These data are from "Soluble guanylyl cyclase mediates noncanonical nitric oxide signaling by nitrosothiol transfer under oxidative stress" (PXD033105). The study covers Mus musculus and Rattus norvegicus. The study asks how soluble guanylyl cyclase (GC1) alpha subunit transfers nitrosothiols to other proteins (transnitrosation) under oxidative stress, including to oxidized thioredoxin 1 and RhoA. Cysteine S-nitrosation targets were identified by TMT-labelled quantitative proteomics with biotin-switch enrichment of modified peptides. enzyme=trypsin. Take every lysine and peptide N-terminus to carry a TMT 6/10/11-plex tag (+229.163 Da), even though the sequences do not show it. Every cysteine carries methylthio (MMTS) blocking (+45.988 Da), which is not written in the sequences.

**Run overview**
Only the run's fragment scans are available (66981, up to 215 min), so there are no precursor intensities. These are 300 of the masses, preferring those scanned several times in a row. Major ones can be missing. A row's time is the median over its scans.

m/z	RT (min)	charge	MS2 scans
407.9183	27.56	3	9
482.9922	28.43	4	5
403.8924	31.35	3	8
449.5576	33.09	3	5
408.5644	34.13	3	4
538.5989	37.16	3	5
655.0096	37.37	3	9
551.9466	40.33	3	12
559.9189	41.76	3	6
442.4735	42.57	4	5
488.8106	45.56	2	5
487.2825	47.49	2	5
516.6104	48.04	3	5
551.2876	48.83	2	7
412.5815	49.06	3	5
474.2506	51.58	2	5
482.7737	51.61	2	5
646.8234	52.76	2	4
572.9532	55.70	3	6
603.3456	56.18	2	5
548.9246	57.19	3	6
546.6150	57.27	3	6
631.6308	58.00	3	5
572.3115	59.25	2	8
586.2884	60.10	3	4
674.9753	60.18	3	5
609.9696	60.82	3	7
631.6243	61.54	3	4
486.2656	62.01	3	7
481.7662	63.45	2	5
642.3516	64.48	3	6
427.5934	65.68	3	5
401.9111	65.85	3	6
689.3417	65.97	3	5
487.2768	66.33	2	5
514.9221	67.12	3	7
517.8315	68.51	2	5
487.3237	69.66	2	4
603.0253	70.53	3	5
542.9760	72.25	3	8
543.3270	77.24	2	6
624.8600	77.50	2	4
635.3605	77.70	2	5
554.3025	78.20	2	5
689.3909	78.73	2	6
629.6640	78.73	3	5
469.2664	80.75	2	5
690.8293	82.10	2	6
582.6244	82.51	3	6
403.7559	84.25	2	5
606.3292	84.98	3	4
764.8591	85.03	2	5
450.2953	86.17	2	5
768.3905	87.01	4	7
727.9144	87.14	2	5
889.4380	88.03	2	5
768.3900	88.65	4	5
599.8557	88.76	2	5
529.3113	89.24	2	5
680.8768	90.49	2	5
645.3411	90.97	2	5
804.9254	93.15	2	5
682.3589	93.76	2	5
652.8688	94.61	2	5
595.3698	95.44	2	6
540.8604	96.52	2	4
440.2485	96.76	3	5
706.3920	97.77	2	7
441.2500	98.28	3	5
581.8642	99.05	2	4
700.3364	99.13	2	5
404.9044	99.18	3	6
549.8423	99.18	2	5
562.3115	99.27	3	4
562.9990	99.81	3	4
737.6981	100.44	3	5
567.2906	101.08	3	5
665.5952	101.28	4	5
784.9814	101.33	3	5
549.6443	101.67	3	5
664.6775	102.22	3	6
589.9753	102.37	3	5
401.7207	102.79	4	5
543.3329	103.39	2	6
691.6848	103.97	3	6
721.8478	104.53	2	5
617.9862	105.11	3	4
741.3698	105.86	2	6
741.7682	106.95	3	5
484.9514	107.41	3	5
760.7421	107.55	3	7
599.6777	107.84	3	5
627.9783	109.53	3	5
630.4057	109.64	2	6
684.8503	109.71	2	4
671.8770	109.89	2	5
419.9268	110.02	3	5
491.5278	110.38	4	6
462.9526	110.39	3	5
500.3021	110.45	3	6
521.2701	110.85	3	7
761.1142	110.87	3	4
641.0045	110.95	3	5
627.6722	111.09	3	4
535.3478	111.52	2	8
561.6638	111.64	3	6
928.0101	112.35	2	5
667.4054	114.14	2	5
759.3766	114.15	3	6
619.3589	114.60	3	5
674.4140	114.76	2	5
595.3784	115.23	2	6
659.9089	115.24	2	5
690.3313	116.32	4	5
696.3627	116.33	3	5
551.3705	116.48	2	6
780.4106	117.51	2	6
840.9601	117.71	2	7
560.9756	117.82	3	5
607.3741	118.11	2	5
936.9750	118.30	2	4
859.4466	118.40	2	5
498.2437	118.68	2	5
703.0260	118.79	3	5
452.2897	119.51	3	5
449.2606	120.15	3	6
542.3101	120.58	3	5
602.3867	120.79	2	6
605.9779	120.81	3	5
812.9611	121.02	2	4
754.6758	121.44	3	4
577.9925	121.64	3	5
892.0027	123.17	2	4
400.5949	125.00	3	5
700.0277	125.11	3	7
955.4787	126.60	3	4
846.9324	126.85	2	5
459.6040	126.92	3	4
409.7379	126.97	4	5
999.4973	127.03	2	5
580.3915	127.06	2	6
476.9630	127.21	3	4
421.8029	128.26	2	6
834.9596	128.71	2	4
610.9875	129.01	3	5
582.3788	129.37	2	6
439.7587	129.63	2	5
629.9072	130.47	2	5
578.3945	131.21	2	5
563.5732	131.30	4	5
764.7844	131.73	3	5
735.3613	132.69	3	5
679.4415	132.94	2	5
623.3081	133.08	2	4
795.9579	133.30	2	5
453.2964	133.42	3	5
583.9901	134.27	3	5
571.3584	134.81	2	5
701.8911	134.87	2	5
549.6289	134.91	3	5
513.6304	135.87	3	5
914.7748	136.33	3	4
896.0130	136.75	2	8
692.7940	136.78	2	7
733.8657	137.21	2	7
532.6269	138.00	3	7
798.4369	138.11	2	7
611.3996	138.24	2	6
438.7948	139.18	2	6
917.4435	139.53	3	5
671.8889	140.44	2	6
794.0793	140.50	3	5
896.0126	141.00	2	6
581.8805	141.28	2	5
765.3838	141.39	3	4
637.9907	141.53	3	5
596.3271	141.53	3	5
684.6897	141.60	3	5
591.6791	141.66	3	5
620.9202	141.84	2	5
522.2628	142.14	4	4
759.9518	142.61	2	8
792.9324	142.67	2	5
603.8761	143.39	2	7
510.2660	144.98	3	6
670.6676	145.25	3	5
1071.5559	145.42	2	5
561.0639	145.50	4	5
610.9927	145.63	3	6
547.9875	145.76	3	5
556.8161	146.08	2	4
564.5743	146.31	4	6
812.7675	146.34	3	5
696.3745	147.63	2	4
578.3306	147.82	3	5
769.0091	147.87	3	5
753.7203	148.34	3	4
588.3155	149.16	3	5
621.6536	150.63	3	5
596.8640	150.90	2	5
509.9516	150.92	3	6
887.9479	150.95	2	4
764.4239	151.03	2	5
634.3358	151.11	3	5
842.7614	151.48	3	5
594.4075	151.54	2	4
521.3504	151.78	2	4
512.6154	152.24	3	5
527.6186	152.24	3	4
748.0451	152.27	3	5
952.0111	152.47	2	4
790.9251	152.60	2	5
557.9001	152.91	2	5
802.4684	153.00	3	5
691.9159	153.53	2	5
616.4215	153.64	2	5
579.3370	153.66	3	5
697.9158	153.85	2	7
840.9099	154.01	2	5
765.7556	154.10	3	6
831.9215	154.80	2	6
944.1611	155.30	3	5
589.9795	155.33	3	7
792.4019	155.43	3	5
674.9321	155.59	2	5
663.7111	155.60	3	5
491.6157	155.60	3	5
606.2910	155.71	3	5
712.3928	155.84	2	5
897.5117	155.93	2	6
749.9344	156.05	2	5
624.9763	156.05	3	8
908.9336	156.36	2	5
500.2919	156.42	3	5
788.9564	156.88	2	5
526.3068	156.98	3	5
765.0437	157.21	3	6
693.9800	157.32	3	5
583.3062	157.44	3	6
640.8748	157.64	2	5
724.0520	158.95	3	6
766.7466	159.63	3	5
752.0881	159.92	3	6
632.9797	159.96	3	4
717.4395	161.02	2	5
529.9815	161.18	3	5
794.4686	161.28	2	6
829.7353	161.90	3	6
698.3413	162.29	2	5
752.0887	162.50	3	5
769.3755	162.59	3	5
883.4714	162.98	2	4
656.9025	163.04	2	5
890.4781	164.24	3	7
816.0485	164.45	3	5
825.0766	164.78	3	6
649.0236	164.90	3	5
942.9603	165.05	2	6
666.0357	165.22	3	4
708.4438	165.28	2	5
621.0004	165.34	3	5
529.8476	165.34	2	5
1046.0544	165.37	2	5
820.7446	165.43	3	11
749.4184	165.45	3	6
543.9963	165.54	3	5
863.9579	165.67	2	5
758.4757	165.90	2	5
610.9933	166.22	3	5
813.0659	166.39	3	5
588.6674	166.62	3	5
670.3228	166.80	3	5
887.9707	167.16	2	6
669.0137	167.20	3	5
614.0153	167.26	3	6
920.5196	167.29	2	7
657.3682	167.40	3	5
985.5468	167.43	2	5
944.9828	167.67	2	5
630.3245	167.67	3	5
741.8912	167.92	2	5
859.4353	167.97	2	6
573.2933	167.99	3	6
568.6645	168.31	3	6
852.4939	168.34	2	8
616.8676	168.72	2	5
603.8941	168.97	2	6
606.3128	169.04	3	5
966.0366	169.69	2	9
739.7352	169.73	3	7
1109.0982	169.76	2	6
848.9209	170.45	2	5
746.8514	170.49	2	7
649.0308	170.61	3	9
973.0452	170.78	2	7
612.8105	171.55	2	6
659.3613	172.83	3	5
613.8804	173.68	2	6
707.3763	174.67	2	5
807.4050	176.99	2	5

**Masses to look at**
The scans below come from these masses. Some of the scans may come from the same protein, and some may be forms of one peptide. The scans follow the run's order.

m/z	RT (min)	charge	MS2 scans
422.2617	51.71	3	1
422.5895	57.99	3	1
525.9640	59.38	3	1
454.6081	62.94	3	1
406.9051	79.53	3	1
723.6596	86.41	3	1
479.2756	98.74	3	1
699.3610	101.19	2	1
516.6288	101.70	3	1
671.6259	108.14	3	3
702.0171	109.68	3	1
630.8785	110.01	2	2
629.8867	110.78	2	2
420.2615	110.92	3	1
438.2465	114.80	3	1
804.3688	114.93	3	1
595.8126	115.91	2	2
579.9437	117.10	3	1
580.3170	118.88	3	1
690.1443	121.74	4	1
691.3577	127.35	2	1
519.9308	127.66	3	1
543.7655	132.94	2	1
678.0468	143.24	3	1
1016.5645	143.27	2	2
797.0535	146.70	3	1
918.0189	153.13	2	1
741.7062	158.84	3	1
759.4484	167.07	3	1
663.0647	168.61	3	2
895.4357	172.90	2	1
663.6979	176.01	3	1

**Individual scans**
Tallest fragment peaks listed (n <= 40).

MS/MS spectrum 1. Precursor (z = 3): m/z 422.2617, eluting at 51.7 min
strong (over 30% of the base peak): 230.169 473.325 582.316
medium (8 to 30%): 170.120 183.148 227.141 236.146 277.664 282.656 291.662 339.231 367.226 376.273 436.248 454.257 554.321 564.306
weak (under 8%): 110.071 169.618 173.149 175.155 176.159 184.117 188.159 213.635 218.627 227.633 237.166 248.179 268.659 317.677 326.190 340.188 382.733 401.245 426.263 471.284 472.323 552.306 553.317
Possible identities:
  HSQPIPK (prob. 99%)
Source protein: Pirin (Pir, Q5M827, Rattus norvegicus)
Labelled peaks: 110.071 is H immonium | 184.117 is b1++ | 218.627 is b2-H2O++ | 227.633 is b2++ | 230.169 is whole tag | 237.166 is y2++ | 282.656 is b3-H2O++ | 291.662 is b3++ | 339.231 is a1 | 340.188 is b4++ | 367.226 is b1 | 376.273 is y1 | 426.263 is a2 | 436.248 is b2-H2O | 454.257 is b2 | 473.325 is y2 | 554.321 is a3 | 564.306 is b3-H2O | 582.316 is b3

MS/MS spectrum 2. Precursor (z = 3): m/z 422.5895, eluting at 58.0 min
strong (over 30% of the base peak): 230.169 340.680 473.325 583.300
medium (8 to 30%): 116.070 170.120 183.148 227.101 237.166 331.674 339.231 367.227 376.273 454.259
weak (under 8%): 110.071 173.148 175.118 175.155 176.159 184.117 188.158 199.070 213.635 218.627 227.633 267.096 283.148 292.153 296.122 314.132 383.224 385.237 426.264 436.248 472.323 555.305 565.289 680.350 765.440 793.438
Against scan 1, the neutral mass is about 0.98 Da heavier. The peaks in common include that scan's b1, b1++, b2, b2++, y1, y2 and y2++. Moved by the same mass, divided by the ion's charge: scan 1's b3 to 583.300, b3++ to 292.153, b4++ to 340.680.
Possible identities:
  HSQ(deam)PIPK (prob. 99%)
Source protein: Pirin (Pir, Q5M827, Rattus norvegicus)
Labelled peaks: 110.071 is H immonium | 184.117 is b1++ | 218.627 is b2-H2O++ | 227.101 is internal-Q(deam)P | 227.633 is b2++ | 230.169 is whole tag | 237.166 is y2++ | 283.148 is b3-H2O++ | 292.153 is b3++ | 296.122 is internal-SQ(deam)P-H2O | 314.132 is internal-SQ(deam)P | 331.674 is b4-H2O++ | 339.231 is a1 | 340.680 is b4++ | 367.227 is b1 | 376.273 is y1 | 426.264 is a2 | 436.248 is b2-H2O | 454.259 is b2 | 473.325 is y2 | 555.305 is a3 | 565.289 is b3-H2O | 583.300 is b3 | 680.350 is b4 | 765.440 is a5 | 793.438 is b5

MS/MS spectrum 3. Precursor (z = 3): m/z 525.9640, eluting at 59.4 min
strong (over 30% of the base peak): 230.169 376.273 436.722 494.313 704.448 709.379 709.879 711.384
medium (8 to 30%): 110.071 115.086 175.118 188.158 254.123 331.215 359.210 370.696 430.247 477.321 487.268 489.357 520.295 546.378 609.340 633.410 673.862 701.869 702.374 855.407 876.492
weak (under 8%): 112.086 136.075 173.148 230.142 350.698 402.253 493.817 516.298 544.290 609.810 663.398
Possible identities:
  EAGGRGDASGLK (prob. 99%)
Source protein: Mitochondrial import receptor subunit TOM70 (Tomm70, Q75Q39, Rattus norvegicus)
Labelled peaks: 112.086 is R-NH3 immonium | 230.169 is whole tag | 331.215 is a1 | 350.698 is b5++ | 359.210 is b1 | 370.696 is b6-NH3++ | 376.273 is y1 | 402.253 is a2 | 430.247 is b2 | 436.722 is b7++ | 487.268 is b3 | 489.357 is y2 | 516.298 is a4 | 544.290 is b4 | 546.378 is y3 | 609.340 is y11++ | 633.410 is y4 | 704.448 is y5 | 855.407 is b7-NH3 | 876.492 is y7

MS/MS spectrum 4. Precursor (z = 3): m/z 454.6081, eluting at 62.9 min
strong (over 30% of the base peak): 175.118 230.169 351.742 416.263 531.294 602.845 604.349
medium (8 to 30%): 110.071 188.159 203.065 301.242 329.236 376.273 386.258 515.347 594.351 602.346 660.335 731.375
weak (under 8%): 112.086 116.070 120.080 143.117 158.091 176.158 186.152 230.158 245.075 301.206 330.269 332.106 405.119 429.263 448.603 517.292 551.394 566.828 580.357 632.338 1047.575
Possible identities:
  VSDEAVKR (prob. 99%)
Source protein: Protein phosphatase 1B (Ppm1b, P35815, Rattus norvegicus)
Labelled peaks: 112.086 is R-NH3 immonium | 158.091 is y1-NH3 | 175.118 is y1 | 203.065 is internal-SD | 230.169 is whole tag | 245.075 is internal-DE | 301.242 is a1 | 329.236 is b1 | 332.106 is internal-SDE | 351.742 is y4++ | 416.263 is b2 | 448.603 is precursor-H2O+++ | 515.347 is y2-NH3 | 517.292 is y7++ | 531.294 is b3 | 594.351 is b7++ | 632.338 is a4 | 660.335 is b4 | 731.375 is b5

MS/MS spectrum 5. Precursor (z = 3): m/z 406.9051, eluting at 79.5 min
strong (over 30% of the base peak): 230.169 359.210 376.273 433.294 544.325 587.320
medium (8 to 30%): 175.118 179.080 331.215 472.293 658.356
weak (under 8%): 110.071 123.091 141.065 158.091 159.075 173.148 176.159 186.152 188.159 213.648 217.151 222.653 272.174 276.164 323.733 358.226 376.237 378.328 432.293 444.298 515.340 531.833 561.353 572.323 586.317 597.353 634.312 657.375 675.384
Possible identities:
  EIDAQGK (prob. 98%)
Source protein: Mitochondrial import receptor subunit TOM70 (Tomm70, Q75Q39, Rattus norvegicus)
Labelled peaks: 217.151 is y2++ | 230.169 is whole tag | 331.215 is a1 | 359.210 is b1 | 376.273 is y1 | 433.294 is y2 | 444.298 is a2 | 472.293 is b2 | 544.325 is y3-NH3 | 561.353 is y3 | 587.320 is b3 | 658.356 is b4

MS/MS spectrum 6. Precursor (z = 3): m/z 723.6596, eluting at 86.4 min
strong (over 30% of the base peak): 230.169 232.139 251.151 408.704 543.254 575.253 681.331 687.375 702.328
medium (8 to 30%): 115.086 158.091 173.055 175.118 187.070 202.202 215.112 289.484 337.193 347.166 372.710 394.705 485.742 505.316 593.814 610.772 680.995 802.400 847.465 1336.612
Possible identities:
  RDAEDAM(ox)DAM(ox)DGAVLDGR (prob. 99%)
Source protein: Serine/arginine-rich splicing factor 2 (Srsf2, Q6PDU1, Rattus norvegicus)
Labelled peaks: 158.091 is y1-NH3 | 173.055 is internal-DG | 175.118 is y1 | 187.070 is internal-DA | 215.112 is y2-NH3 | 230.169 is whole tag | 232.139 is y2 | 251.151 is b2++ | 347.166 is y3 | 408.704 is b5++ | 575.253 is b8++ | 610.772 is b9++ | 687.375 is y7 | 702.328 is precursor-CH4SO+++ | 802.400 is y8

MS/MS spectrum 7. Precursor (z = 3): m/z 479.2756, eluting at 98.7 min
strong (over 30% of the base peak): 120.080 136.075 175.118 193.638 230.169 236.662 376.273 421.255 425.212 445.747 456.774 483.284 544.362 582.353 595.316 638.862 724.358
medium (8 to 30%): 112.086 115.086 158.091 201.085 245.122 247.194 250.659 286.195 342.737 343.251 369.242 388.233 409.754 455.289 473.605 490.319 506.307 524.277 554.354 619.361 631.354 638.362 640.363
Possible identities:
  RNVIEAVYSR (prob. 99%)
Source protein: Protein phosphatase 1B (Ppm1b, P35815, Rattus norvegicus)
Labelled peaks: 112.086 is R-NH3 immonium | 136.075 is Y immonium | 158.091 is y1-NH3 | 175.118 is y1 | 193.638 is b1++ | 201.085 is internal-EA | 230.169 is whole tag | 245.122 is y2-NH3 | 250.659 is b2++ | 421.255 is b5++ | 425.212 is y3 | 456.774 is b6++ | 473.605 is precursor-NH3+++ | 483.284 is b2-NH3 | 506.307 is b7++ | 524.277 is y4 | 582.353 is b3-NH3 | 595.316 is y5 | 631.354 is b9++ | 724.358 is y6

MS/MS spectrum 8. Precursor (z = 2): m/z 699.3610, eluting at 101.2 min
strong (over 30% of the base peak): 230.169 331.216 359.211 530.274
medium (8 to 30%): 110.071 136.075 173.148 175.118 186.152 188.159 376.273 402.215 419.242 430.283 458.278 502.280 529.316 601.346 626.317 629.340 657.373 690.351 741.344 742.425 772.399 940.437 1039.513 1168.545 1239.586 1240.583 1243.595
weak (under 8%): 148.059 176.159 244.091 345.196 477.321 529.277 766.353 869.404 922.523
Possible identities:
  EVAQDCTK (prob. 99%)
Source protein: Mitochondrial import receptor subunit TOM70 (Tomm70, Q75Q39, Rattus norvegicus)
Labelled peaks: 230.169 is whole tag | 244.091 is internal-QD | 331.216 is a1 | 359.211 is b1 | 376.273 is y1 | 430.283 is a2 | 458.278 is b2 | 477.321 is y2 | 529.316 is b3 | 626.317 is y3 | 657.373 is b4 | 690.351 is precursor-H2O++ | 741.344 is y4 | 772.399 is b5 | 869.404 is y5 | 940.437 is y6 | 1039.513 is y7

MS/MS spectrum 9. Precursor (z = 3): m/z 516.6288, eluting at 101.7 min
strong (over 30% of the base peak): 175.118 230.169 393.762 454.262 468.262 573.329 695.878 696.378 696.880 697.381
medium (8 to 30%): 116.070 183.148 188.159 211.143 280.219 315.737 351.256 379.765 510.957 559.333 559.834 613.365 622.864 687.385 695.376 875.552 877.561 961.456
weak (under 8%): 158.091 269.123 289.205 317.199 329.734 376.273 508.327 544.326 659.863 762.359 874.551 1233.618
Possible identities:
  KAQCPIVER (prob. 99%)
Source protein: Small ribosomal subunit protein uS7 (Rps5, P24050, Rattus norvegicus)
Labelled peaks: 158.091 is y1-NH3 | 175.118 is y1 | 230.169 is whole tag | 329.734 is b2++ | 393.762 is b3++ | 468.262 is b4++ | 510.957 is precursor-NH3+++ | 573.329 is b6++ | 613.365 is y5 | 622.864 is b7++ | 687.385 is b8++ | 762.359 is y6 | 961.456 is y8

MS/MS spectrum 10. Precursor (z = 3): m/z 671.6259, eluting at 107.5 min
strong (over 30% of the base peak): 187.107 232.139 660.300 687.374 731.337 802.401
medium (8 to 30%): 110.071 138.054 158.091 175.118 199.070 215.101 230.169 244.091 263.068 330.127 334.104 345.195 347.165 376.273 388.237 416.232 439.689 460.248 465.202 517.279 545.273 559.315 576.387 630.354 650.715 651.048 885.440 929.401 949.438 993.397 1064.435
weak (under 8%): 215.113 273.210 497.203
Against scan 6, the neutral mass is about 156.10 Da lighter. Shared peaks include that scan's y1, y2, y3, y7 and y8.
Possible identities:
  DAEDAM(ox)DAM(ox)DGAVLDGR (prob. 99%)
Source protein: Serine/arginine-rich splicing factor 2 (Srsf2, Q6PDU1, Rattus norvegicus)
Labelled peaks: 158.091 is y1-NH3 | 175.118 is y1 | 215.113 is y2-NH3 | 230.169 is whole tag | 232.139 is y2 | 244.091 is internal-DGA | 263.068 is internal-M(ox)D | 334.104 is internal-DAM(ox) | 345.195 is b1 | 347.165 is y3 | 388.237 is a2 | 416.232 is b2 | 460.248 is y4 | 517.279 is a3 | 545.273 is b3 | 559.315 is y5 | 630.354 is y6 | 660.300 is b4 | 687.374 is y7 | 731.337 is b5 | 802.401 is y8 | 885.440 is y9-CH4SO | 929.401 is b7-CH4SO | 949.438 is y9 | 993.397 is b7 | 1064.435 is b8

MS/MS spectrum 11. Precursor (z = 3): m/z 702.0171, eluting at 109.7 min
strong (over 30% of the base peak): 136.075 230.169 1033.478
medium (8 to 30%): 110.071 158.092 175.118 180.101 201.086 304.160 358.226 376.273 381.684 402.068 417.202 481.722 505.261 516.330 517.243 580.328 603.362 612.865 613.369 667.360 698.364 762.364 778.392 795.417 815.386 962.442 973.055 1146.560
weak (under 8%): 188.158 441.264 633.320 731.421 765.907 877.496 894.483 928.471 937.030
Possible identities:
  QM(ox)QEAEAIYQSGM(ox)K (prob. 99%)
Source protein: Protein sel-1 homolog 1 (Sel1l, Q80Z70, Rattus norvegicus)
Labelled peaks: 136.075 is Y immonium | 230.169 is whole tag | 358.226 is b1 | 376.273 is y1 | 441.264 is b2-CH4SO | 505.261 is b2 | 516.330 is y3-CH4SO | 580.328 is y3 | 603.362 is y4-CH4SO | 633.320 is b3 | 667.360 is y4 | 698.364 is b4-CH4SO | 731.421 is y5-CH4SO | 762.364 is b4 | 778.392 is y5-NH3 | 795.417 is y5 | 815.386 is b5-H2O | 894.483 is y6-CH4SO | 962.442 is b6 | 1033.478 is b7 | 1146.560 is b8

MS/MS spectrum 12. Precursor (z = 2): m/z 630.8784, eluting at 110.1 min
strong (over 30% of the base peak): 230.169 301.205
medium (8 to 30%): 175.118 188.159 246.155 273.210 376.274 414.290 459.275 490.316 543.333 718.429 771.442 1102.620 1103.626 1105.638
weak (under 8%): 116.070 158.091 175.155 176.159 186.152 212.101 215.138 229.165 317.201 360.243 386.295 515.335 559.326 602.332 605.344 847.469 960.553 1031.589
Possible identities:
  AIEIDNK (prob. 99%)
Source protein: Mitochondrial import receptor subunit TOM70 (Tomm70, Q75Q39, Rattus norvegicus)
Labelled peaks: 230.169 is whole tag | 273.210 is a1 | 301.205 is b1 | 376.274 is y1 | 386.295 is a2 | 414.290 is b2 | 490.316 is y2 | 515.335 is a3 | 543.333 is b3 | 605.344 is y3 | 718.429 is y4 | 771.442 is b5 | 847.469 is y5 | 960.553 is y6

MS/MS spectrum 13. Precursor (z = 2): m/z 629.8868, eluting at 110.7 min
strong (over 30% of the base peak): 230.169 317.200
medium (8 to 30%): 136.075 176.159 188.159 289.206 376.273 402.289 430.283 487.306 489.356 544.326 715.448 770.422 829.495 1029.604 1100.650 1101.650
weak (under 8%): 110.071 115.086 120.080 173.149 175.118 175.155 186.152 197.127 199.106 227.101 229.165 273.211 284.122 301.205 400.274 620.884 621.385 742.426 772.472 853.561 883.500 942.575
Possible identities:
  SIGGPELK (prob. 99%)
Source protein: Pirin (Pir, Q5M827, Rattus norvegicus)
Labelled peaks: 199.106 is internal-PE-CO | 227.101 is internal-PE | 230.169 is whole tag | 284.122 is internal-GPE | 289.206 is a1 | 317.200 is b1 | 376.273 is y1 | 402.289 is a2 | 430.283 is b2 | 487.306 is b3 | 489.356 is y2 | 544.326 is b4 | 620.884 is precursor-H2O++ | 621.385 is precursor-H2O++ iso1 | 715.448 is y4 | 742.426 is a6 | 770.422 is b6 | 772.472 is y5 | 829.495 is y6 | 883.500 is b7 | 942.575 is y7

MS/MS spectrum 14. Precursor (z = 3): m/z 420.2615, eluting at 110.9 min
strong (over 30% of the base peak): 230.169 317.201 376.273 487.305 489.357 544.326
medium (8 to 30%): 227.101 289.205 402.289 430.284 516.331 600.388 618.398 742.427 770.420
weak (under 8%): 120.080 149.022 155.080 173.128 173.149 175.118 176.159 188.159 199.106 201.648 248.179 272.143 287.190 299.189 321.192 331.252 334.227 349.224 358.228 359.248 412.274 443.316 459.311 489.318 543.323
Same neutral mass as scan 13, in a different charge state and at about the same time. Recurring here: scan 13's b1, b2, b3, b4, b6, y1 and y2.
Possible identities:
  SIGGPELK (prob. 99%)
Source protein: Pirin (Pir, Q5M827, Rattus norvegicus)
Labelled peaks: 155.080 is internal-GP | 199.106 is internal-PE-CO | 227.101 is internal-PE | 230.169 is whole tag | 289.205 is a1 | 317.201 is b1 | 349.224 is y4-H2O++ | 358.228 is y4++ | 359.248 is y1-NH3 | 376.273 is y1 | 402.289 is a2 | 412.274 is b2-H2O | 430.284 is b2 | 459.311 is a3 | 487.305 is b3 | 489.357 is y2 | 516.331 is a4 | 544.326 is b4 | 600.388 is y3-H2O | 618.398 is y3 | 742.427 is a6 | 770.420 is b6

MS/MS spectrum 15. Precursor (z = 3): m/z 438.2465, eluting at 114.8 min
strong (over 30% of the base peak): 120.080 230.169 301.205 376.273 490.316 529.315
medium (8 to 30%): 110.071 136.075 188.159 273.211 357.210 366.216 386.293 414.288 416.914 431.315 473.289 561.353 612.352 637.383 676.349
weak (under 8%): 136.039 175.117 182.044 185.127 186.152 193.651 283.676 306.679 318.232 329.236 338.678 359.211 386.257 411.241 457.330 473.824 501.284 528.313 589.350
Possible identities:
  AIDM(ox)FNK (prob. 99%)
Source protein: Mitochondrial import receptor subunit TOM70 (Tomm70, Q75Q39, Rattus norvegicus)
Labelled peaks: 120.080 is F immonium | 230.169 is whole tag | 273.211 is a1 | 301.205 is b1 | 376.273 is y1 | 386.293 is a2 | 414.288 is b2 | 416.914 is precursor-CH4SO+++ | 473.289 is y2-NH3 | 490.316 is y2 | 529.315 is b3 | 612.352 is b4-CH4SO | 637.383 is y3 | 676.349 is b4

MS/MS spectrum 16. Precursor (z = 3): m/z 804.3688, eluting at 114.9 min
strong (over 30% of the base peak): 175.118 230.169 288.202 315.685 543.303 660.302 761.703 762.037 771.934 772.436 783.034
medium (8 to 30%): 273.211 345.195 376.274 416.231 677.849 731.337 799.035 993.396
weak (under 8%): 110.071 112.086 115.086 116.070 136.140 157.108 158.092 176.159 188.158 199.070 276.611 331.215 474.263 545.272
Compared with scan 10, this peptide measures about 398.23 Da heavier. Shared peaks include scan 10's b1, b2, b3, b4, b5, b7 and y1.
Possible identities:
  DAEDAM(ox)DAM(ox)DGAVLDGRELR (prob. 99%)
Source protein: Serine/arginine-rich splicing factor 2 (Srsf2, Q6PDU1, Rattus norvegicus)
Labelled peaks: 112.086 is R-NH3 immonium | 157.108 is y1-H2O | 158.092 is y1-NH3 | 175.118 is y1 | 230.169 is whole tag | 288.202 is y2 | 315.685 is y5++ | 345.195 is b1 | 416.231 is b2 | 543.303 is y10++ | 545.272 is b3 | 660.302 is b4 | 731.337 is b5 | 783.034 is precursor-CH4SO+++ | 993.396 is b7

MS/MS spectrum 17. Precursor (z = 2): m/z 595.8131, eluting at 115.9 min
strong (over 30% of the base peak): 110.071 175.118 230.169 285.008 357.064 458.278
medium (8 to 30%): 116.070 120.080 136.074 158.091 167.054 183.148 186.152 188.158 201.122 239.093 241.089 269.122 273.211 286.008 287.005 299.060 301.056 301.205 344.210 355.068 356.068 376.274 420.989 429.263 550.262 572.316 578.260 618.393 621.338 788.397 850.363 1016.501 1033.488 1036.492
Possible identities:
  AQCPIVER (prob. 99%)
Source protein: Small ribosomal subunit protein uS7 (Rps5, P24050, Rattus norvegicus)
Labelled peaks: 158.091 is y1-NH3 | 175.118 is y1 | 230.169 is whole tag | 273.211 is a1 | 301.205 is b1 | 429.263 is b2 | 550.262 is a3 | 578.260 is b3 | 788.397 is b5 | 1016.501 is b7

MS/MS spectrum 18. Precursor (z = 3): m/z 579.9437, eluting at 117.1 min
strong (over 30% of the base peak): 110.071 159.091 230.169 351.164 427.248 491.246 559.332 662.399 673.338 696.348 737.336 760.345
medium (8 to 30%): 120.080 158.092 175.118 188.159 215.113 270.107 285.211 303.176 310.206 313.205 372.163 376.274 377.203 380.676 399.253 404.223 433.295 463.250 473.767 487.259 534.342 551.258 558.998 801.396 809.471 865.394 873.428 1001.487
Possible identities:
  M(ox)NPGDLQWM(ox)TAGR (prob. 99%)
Source protein: Pirin (Pir, Q5M827, Rattus norvegicus)
Labelled peaks: 158.092 is y1-NH3 | 159.091 is W immonium | 175.118 is y1 | 215.113 is y2-NH3 | 230.169 is whole tag | 270.107 is internal-PGD | 303.176 is y3 | 377.203 is b1 | 404.223 is y4 | 427.248 is b2-CH4SO | 463.250 is a2 | 487.259 is y5-CH4SO | 491.246 is b2 | 551.258 is y5 | 673.338 is y6-CH4SO | 696.348 is b5-CH4SO | 737.336 is y6 | 760.345 is b5 | 801.396 is y7-CH4SO | 865.394 is y7 | 873.428 is b6 | 1001.487 is b7

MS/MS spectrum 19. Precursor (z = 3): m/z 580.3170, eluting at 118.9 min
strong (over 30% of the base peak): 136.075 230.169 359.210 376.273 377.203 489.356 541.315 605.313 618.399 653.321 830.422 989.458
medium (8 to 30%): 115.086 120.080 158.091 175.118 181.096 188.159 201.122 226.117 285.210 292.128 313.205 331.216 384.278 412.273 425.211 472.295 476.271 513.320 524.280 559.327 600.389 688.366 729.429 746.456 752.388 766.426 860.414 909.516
Possible identities:
  M(ox)VEPQYQELK (prob. 99%)
Source protein: Pirin (Pir, Q5M827, Rattus norvegicus)
Labelled peaks: 136.075 is Y immonium | 226.117 is internal-PQ | 230.169 is whole tag | 292.128 is internal-QY | 376.273 is y1 | 377.203 is b1 | 412.273 is b2-CH4SO | 476.271 is b2 | 489.356 is y2 | 541.315 is b3-CH4SO | 600.389 is y3-H2O | 605.313 is b3 | 618.399 is y3 | 729.429 is y4-NH3 | 746.456 is y4 | 766.426 is b5-CH4SO | 830.422 is b5 | 909.516 is y5
Probable second peptide in the scan: EISEGDEVEVYSR (3+, m/z 580.95): 175.118 is y1 | 425.211 is y3 | 472.295 is b2 | 524.280 is y4 | 559.327 is b3 | 653.321 is y5 | 688.366 is b4 | 752.388 is y6 | 860.414 is b6 | 989.458 is b7

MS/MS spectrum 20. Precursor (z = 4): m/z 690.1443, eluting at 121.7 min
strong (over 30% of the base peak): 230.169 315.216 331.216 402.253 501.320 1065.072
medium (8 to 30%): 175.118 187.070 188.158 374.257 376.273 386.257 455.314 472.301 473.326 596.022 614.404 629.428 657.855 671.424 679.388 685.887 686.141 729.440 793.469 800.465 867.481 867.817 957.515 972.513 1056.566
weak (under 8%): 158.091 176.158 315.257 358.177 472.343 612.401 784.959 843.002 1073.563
Possible identities:
  TAVLGEGDTVQLENKDPKR (prob. 99%)
Source protein: Pirin (Pir, Q5M827, Rattus norvegicus)
Labelled peaks: 158.091 is y1-NH3 | 175.118 is y1 | 187.070 is internal-GE | 230.169 is whole tag | 315.216 is y3++ | 331.216 is b1 | 374.257 is a2 | 402.253 is b2 | 455.314 is internal-PK | 472.301 is internal-NK | 473.326 is a3 | 501.320 is b3 | 596.022 is y11+++ | 612.401 is y3-NH3 | 614.404 is b4 | 629.428 is y3 | 671.424 is b5 | 685.887 is precursor-NH3++++ | 686.141 is precursor-NH3++++ iso1 | 729.440 is y8++ | 784.959 is y9-NH3++ | 793.469 is y9++ | 800.465 is b6 | 843.002 is y10++ | 972.513 is b8 | 1056.566 is b16-NH3++ | 1065.072 is b16++ | 1073.563 is b9

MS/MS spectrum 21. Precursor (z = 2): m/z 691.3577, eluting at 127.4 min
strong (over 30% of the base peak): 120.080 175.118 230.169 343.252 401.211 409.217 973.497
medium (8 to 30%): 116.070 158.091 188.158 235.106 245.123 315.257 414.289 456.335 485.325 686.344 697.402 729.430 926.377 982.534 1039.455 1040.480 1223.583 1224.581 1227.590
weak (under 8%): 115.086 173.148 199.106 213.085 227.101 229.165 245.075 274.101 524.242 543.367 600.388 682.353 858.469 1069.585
Possible identities:
  LISGEEDFSR (prob. 99%)
Source protein: DCN1-like protein 5 (Dcun1d5, Q5PPL2, Rattus norvegicus)
Labelled peaks: 120.080 is F immonium | 158.091 is y1-NH3 | 175.118 is y1 | 230.169 is whole tag | 235.106 is internal-FS | 245.075 is internal-ED | 245.123 is y2-NH3 | 274.101 is internal-SGE | 315.257 is a1 | 343.252 is b1 | 409.217 is y3 | 456.335 is b2 | 524.242 is y4 | 543.367 is b3 | 600.388 is b4 | 682.353 is precursor-H2O++ | 729.430 is b5 | 858.469 is b6 | 926.377 is y8 | 973.497 is b7 | 1039.455 is y9

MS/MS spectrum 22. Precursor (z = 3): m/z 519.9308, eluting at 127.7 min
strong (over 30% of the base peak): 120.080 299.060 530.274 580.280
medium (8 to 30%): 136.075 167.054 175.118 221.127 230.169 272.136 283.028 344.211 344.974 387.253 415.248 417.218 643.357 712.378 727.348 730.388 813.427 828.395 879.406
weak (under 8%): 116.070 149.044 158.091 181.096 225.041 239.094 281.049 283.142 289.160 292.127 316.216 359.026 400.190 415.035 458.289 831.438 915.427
Possible identities:
  NADLSTFYQNR (prob. 99%)
Source protein: Mitochondrial import receptor subunit TOM70 (Tomm70, Q75Q39, Rattus norvegicus)
Labelled peaks: 120.080 is F immonium | 136.075 is Y immonium | 158.091 is y1-NH3 | 175.118 is y1 | 230.169 is whole tag | 272.136 is y2-NH3 | 289.160 is y2 | 292.127 is internal-YQ | 316.216 is a1 | 344.211 is b1 | 387.253 is a2 | 400.190 is y3-NH3 | 415.248 is b2 | 417.218 is y3 | 530.274 is b3 | 580.280 is y4 | 643.357 is b4 | 712.378 is b5-H2O | 727.348 is y5 | 730.388 is b5 | 813.427 is b6-H2O | 828.395 is y6 | 831.438 is b6 | 915.427 is y7

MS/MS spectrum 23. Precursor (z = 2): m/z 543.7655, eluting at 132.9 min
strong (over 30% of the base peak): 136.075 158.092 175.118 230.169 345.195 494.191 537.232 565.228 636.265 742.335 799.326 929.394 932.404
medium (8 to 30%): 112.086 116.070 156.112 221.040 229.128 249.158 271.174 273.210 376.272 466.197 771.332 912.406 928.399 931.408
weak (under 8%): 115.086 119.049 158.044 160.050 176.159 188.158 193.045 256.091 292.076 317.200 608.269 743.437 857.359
Possible identities:
  DCASFIR (prob. 95%)
Source protein: Beta-1,3-galactosyl-O-glycosyl-glycoprotein beta-1,6-N-acetylglucosaminyltransferase (Gcnt1, Q09324, Mus musculus)
Labelled peaks: 112.086 is R-NH3 immonium | 158.092 is y1-NH3 | 175.118 is y1 | 193.045 is internal-CA-CO | 221.040 is internal-CA | 230.169 is whole tag | 271.174 is y2-NH3 | 317.200 is a1 | 345.195 is b1 | 466.197 is a2 | 494.191 is b2 | 537.232 is a3 | 565.228 is b3 | 742.335 is y6 | 771.332 is a5 | 799.326 is b5 | 912.406 is b6

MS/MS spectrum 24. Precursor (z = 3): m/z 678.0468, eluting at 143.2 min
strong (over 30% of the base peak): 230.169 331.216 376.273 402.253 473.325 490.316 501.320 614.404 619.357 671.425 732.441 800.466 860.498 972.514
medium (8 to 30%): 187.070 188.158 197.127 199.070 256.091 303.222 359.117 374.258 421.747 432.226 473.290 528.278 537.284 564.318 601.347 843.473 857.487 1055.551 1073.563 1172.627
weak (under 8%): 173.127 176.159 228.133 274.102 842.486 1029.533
Relative to scan 20, the neutral mass is about 725.43 Da lighter. Shared peaks include scan 20's b1, b2, b3, b4, b5, b6, b8 and b9.
Possible identities:
  TAVLGEGDTVQLENK (prob. 99%)
Source protein: Pirin (Pir, Q5M827, Rattus norvegicus)
Labelled peaks: 187.070 is internal-GE | 228.133 is internal-VQ | 230.169 is whole tag | 256.091 is internal-GDT-H2O | 274.102 is internal-GDT | 303.222 is a1 | 331.216 is b1 | 359.117 is internal-GEGD | 374.258 is a2 | 376.273 is y1 | 402.253 is b2 | 421.747 is y5-H2O++ | 473.290 is y2-NH3 | 473.325 is a3 | 490.316 is y2 | 501.320 is b3 | 601.347 is y3-H2O | 614.404 is b4 | 619.357 is y3 | 671.425 is b5 | 732.441 is y4 | 800.466 is b6 | 842.486 is y5-H2O | 843.473 is y5-NH3 | 857.487 is b7 | 860.498 is y5 | 972.514 is b8 | 1055.551 is b9-H2O | 1073.563 is b9 | 1172.627 is b10

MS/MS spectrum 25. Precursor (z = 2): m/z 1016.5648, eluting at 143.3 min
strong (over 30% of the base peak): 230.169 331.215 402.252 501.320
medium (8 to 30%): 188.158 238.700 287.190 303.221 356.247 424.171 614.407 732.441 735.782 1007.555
The same neutral mass as scan 24, at another charge and at about the same time. The peaks in common include scan 24's b1, b2, b3, b4 and y4.
Possible identities:
  TAVLGEGDTVQLENK (prob. 90%)
Source protein: Pirin (Pir, Q5M827, Rattus norvegicus)
Labelled peaks: 230.169 is whole tag | 303.221 is a1 | 331.215 is b1 | 402.252 is b2 | 501.320 is b3 | 614.407 is b4 | 732.441 is y4 | 1007.555 is precursor-H2O++

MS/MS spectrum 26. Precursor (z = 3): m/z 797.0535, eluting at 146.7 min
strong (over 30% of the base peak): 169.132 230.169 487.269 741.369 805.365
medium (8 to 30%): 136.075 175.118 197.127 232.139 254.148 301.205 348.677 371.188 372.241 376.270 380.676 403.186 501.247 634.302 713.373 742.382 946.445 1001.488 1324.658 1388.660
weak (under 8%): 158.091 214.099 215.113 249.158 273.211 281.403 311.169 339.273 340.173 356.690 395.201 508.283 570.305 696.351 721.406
Possible identities:
  AADM(ox)GNPVGQSGLGM(ox)AYLYGR (prob. 99%)
Source protein: Protein sel-1 homolog 1 (Sel1l, Q80Z70, Rattus norvegicus)
Labelled peaks: 136.075 is Y immonium | 158.091 is y1-NH3 | 169.132 is internal-PV-CO | 175.118 is y1 | 197.127 is internal-PV | 215.113 is y2-NH3 | 230.169 is whole tag | 232.139 is y2 | 254.148 is internal-PVG | 273.211 is a1 | 301.205 is b1 | 311.169 is internal-NPV | 372.241 is b2 | 395.201 is y3 | 487.269 is b3 | 508.283 is y4 | 570.305 is b4-CH4SO | 634.302 is b4 | 741.369 is b6-CH4SO | 742.382 is y6 | 805.365 is b6 | 946.445 is y8 | 1001.488 is b8 | 1324.658 is y13-CH4SO | 1388.660 is y13

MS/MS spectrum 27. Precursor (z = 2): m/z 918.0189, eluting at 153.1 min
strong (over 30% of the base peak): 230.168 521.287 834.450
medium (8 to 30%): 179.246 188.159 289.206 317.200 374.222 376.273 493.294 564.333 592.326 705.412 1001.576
Possible identities:
  SGFALEPSVENVK (prob. 99%)
Source protein: Protein phosphatase 1B (Ppm1b, P35815, Rattus norvegicus)
Labelled peaks: 230.168 is whole tag | 289.206 is a1 | 317.200 is b1 | 374.222 is b2 | 376.273 is y1 | 493.294 is a3 | 521.287 is b3 | 564.333 is a4 | 592.326 is b4 | 705.412 is b5 | 834.450 is b6 | 1001.576 is y7

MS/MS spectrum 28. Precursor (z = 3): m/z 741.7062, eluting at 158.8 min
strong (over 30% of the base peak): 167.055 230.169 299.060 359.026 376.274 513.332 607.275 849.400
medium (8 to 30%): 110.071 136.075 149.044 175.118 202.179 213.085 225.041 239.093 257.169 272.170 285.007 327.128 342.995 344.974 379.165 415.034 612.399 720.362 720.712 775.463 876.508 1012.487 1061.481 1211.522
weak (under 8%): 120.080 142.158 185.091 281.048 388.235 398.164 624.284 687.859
Possible identities:
  CIDLEPDNATTYVHK (prob. 99%)
Source protein: Mitochondrial import receptor subunit TOM70 (Tomm70, Q75Q39, Rattus norvegicus)
Labelled peaks: 110.071 is H immonium | 136.075 is Y immonium | 185.091 is internal-PD-CO | 213.085 is internal-PD | 230.169 is whole tag | 257.169 is y2++ | 327.128 is internal-PDN | 376.274 is y1 | 379.165 is b1 | 388.235 is y4++ | 398.164 is internal-PDNA | 513.332 is y2 | 607.275 is b3 | 612.399 is y3 | 687.859 is y10++ | 720.362 is b4 | 775.463 is y4 | 849.400 is b5 | 876.508 is y5 | 1061.481 is b7

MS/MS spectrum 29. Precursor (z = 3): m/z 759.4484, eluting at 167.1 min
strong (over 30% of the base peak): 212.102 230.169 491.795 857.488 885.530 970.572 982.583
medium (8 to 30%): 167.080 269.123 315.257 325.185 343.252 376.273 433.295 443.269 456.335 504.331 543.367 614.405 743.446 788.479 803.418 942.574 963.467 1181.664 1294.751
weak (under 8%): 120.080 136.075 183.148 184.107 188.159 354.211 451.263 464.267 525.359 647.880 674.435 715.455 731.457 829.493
Possible identities:
  ILSAENIPNLPPGGGLAGK (prob. 99%)
Source protein: Protein phosphatase 1B (Ppm1b, P35815, Rattus norvegicus)
Labelled peaks: 184.107 is internal-PN-CO | 212.102 is internal-PN | 230.169 is whole tag | 269.123 is internal-PGGG | 315.257 is a1 | 325.185 is internal-NIP | 343.252 is b1 | 376.273 is y1 | 433.295 is y2 | 443.269 is y8++ | 456.335 is b2 | 491.795 is y9++ | 504.331 is y3 | 525.359 is b3-H2O | 543.367 is b3 | 614.405 is b4 | 674.435 is y5 | 715.455 is a5 | 731.457 is y6 | 743.446 is b5 | 788.479 is y7 | 829.493 is a6 | 857.488 is b6 | 885.530 is y8 | 942.574 is a7 | 970.572 is b7 | 982.583 is y9 | 1181.664 is b9 | 1294.751 is b10

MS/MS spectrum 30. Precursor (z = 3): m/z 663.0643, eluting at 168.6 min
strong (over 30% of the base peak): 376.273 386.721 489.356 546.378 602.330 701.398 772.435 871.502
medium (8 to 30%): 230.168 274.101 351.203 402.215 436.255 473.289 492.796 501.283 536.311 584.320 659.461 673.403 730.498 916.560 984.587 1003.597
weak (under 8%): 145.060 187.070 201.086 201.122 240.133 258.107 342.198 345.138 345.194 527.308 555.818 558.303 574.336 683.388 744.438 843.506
Possible identities:
  DGVTVAVISGEALGIK (prob. 99%)
Source protein: Pirin (Pir, Q5M827, Rattus norvegicus)
Labelled peaks: 145.060 is internal-SG | 187.070 is internal-GE | 201.086 is internal-EA | 201.122 is internal-VT | 230.168 is whole tag | 258.107 is internal-GEA | 274.101 is internal-SGE | 345.138 is internal-SGEA | 345.194 is b1 | 376.273 is y1 | 402.215 is b2 | 473.289 is a3 | 489.356 is y2 | 501.283 is b3 | 546.378 is y3 | 574.336 is a4 | 584.320 is b4-H2O | 602.330 is b4 | 659.461 is y4 | 673.403 is a5 | 683.388 is b5-H2O | 701.398 is b5 | 730.498 is y5 | 744.438 is a6 | 772.435 is b6 | 843.506 is a7 | 871.502 is b7 | 916.560 is y7 | 984.587 is b8 | 1003.597 is y8

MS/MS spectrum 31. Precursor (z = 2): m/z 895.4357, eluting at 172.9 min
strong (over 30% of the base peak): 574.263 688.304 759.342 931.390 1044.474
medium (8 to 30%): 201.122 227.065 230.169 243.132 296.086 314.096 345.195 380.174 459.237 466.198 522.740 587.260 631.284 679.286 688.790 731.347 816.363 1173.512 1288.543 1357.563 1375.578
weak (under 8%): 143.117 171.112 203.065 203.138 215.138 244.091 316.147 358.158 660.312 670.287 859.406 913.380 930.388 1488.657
Possible identities:
  DNDGGAGDLEDSLVAL (prob. 99%)
Source protein: Protein phosphatase 1B (Ppm1b, P35815, Rattus norvegicus)
Labelled peaks: 143.117 is internal-VA-CO | 171.112 is internal-VA | 201.122 is internal-SL | 203.065 is internal-DS | 203.138 is y2 | 215.138 is internal-LE-CO | 230.169 is whole tag | 243.132 is internal-LE | 244.091 is internal-AGD | 316.147 is internal-DSL | 345.195 is b1 | 358.158 is internal-DLE | 459.237 is b2 | 574.263 is b3 | 631.284 is b4 | 660.312 is a5 | 688.304 is b5 | 731.347 is a6 | 759.342 is b6 | 816.363 is b7 | 913.380 is b8-H2O | 931.390 is b8 | 1044.474 is b9 | 1173.512 is b10 | 1288.543 is b11 | 1357.563 is b12-H2O | 1375.578 is b12 | 1488.657 is b13

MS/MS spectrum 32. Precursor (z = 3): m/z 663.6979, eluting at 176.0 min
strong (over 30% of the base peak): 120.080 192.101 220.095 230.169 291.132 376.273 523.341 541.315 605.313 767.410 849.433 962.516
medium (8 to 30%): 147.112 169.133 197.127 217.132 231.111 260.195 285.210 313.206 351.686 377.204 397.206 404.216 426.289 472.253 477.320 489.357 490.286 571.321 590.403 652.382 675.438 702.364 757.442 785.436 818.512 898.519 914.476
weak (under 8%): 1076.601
Possible identities:
  M(ox)LDPFLLFDEFK (prob. 99%)
Source protein: Pirin (Pir, Q5M827, Rattus norvegicus)
Labelled peaks: 120.080 is F immonium | 230.169 is whole tag | 376.273 is y1 | 377.204 is b1 | 426.289 is b2-CH4SO | 490.286 is b2 | 523.341 is y2 | 541.315 is b3-CH4SO | 605.313 is b3 | 652.382 is y3 | 702.364 is b4 | 767.410 is y4 | 785.436 is b5-CH4SO | 849.433 is b5 | 898.519 is b6-CH4SO | 914.476 is y5 | 962.516 is b6

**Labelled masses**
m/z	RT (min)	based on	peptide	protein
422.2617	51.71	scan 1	HSQPIPK	Pir
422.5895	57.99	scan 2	HSQ(deam)PIPK	Pir
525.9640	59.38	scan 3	EAGGRGDASGLK	Tomm70
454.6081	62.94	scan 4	VSDEAVKR	Ppm1b
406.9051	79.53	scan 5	EIDAQGK	Tomm70
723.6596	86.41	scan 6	RDAEDAM(ox)DAM(ox)DGAVLDGR	Srsf2
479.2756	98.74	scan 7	RNVIEAVYSR	Ppm1b
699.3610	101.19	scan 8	EVAQDCTK	Tomm70
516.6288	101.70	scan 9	KAQCPIVER	Rps5
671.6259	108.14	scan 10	DAEDAM(ox)DAM(ox)DGAVLDGR	Srsf2
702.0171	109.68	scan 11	QM(ox)QEAEAIYQSGM(ox)K	Sel1l
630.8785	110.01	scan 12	AIEIDNK	Tomm70
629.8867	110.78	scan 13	SIGGPELK	Pir
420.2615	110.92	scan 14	SIGGPELK	Pir
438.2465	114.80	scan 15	AIDM(ox)FNK	Tomm70
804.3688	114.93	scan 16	DAEDAM(ox)DAM(ox)DGAVLDGRELR	Srsf2
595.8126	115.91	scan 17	AQCPIVER	Rps5
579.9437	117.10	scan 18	M(ox)NPGDLQWM(ox)TAGR	Pir
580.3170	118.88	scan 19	M(ox)VEPQYQELK	Pir
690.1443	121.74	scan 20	TAVLGEGDTVQLENKDPKR	Pir
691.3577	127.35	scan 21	LISGEEDFSR	Dcun1d5
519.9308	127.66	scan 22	NADLSTFYQNR	Tomm70
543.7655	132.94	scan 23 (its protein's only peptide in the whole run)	DCASFIR	Gcnt1 (rests on one peptide)
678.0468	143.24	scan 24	TAVLGEGDTVQLENK	Pir
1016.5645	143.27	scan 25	TAVLGEGDTVQLENK	Pir
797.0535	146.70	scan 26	AADM(ox)GNPVGQSGLGM(ox)AYLYGR	Sel1l
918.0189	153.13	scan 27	SGFALEPSVENVK	Ppm1b
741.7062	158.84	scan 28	CIDLEPDNATTYVHK	Tomm70
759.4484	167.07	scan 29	ILSAENIPNLPPGGGLAGK	Ppm1b
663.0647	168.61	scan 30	DGVTVAVISGEALGIK	Pir
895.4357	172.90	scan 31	DNDGGAGDLEDSLVAL	Ppm1b
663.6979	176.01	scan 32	M(ox)LDPFLLFDEFK	Pir

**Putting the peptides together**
- Scans 1, 2, 13, 14, 18, 19, 20, 24, 25, 30 and 32: 8 peptides of Pirin (Pir, Q5M827, Rattus norvegicus). These scans cover residues 27-46, 85-97, 126-135, 145-160, 182-188 and 217-235 of its 291 residues.
- Scans 3, 5, 8, 12, 15, 22 and 28: 7 peptides of Mitochondrial import receptor subunit TOM70 (Tomm70, Q75Q39, Rattus norvegicus). These scans cover residues 70-81, 151-161, 173-180, 322-328, 504-518, 539-545 and 566-572 of its 610 residues.
- Scans 4, 7, 27, 29 and 31: 5 peptides of Protein phosphatase 1B (Ppm1b, P35815, Rattus norvegicus). These scans cover residues 91-103, 301-308, 341-369 and 375-390 of its 390 residues.
- Scans 6, 10 and 16: 3 peptides of Serine/arginine-rich splicing factor 2 (Srsf2, Q6PDU1, Rattus norvegicus). These scans cover residues 66-86 of its 221 residues.
- Scans 9 and 17: 2 peptides of Small ribosomal subunit protein uS7 (Rps5, P24050, Rattus norvegicus). These scans cover residues 63-71 of its 204 residues.
- Scans 11 and 26: 2 peptides of Protein sel-1 homolog 1 (Sel1l, Q80Z70, Rattus norvegicus). These scans cover residues 179-192 and 441-461 of its 794 residues.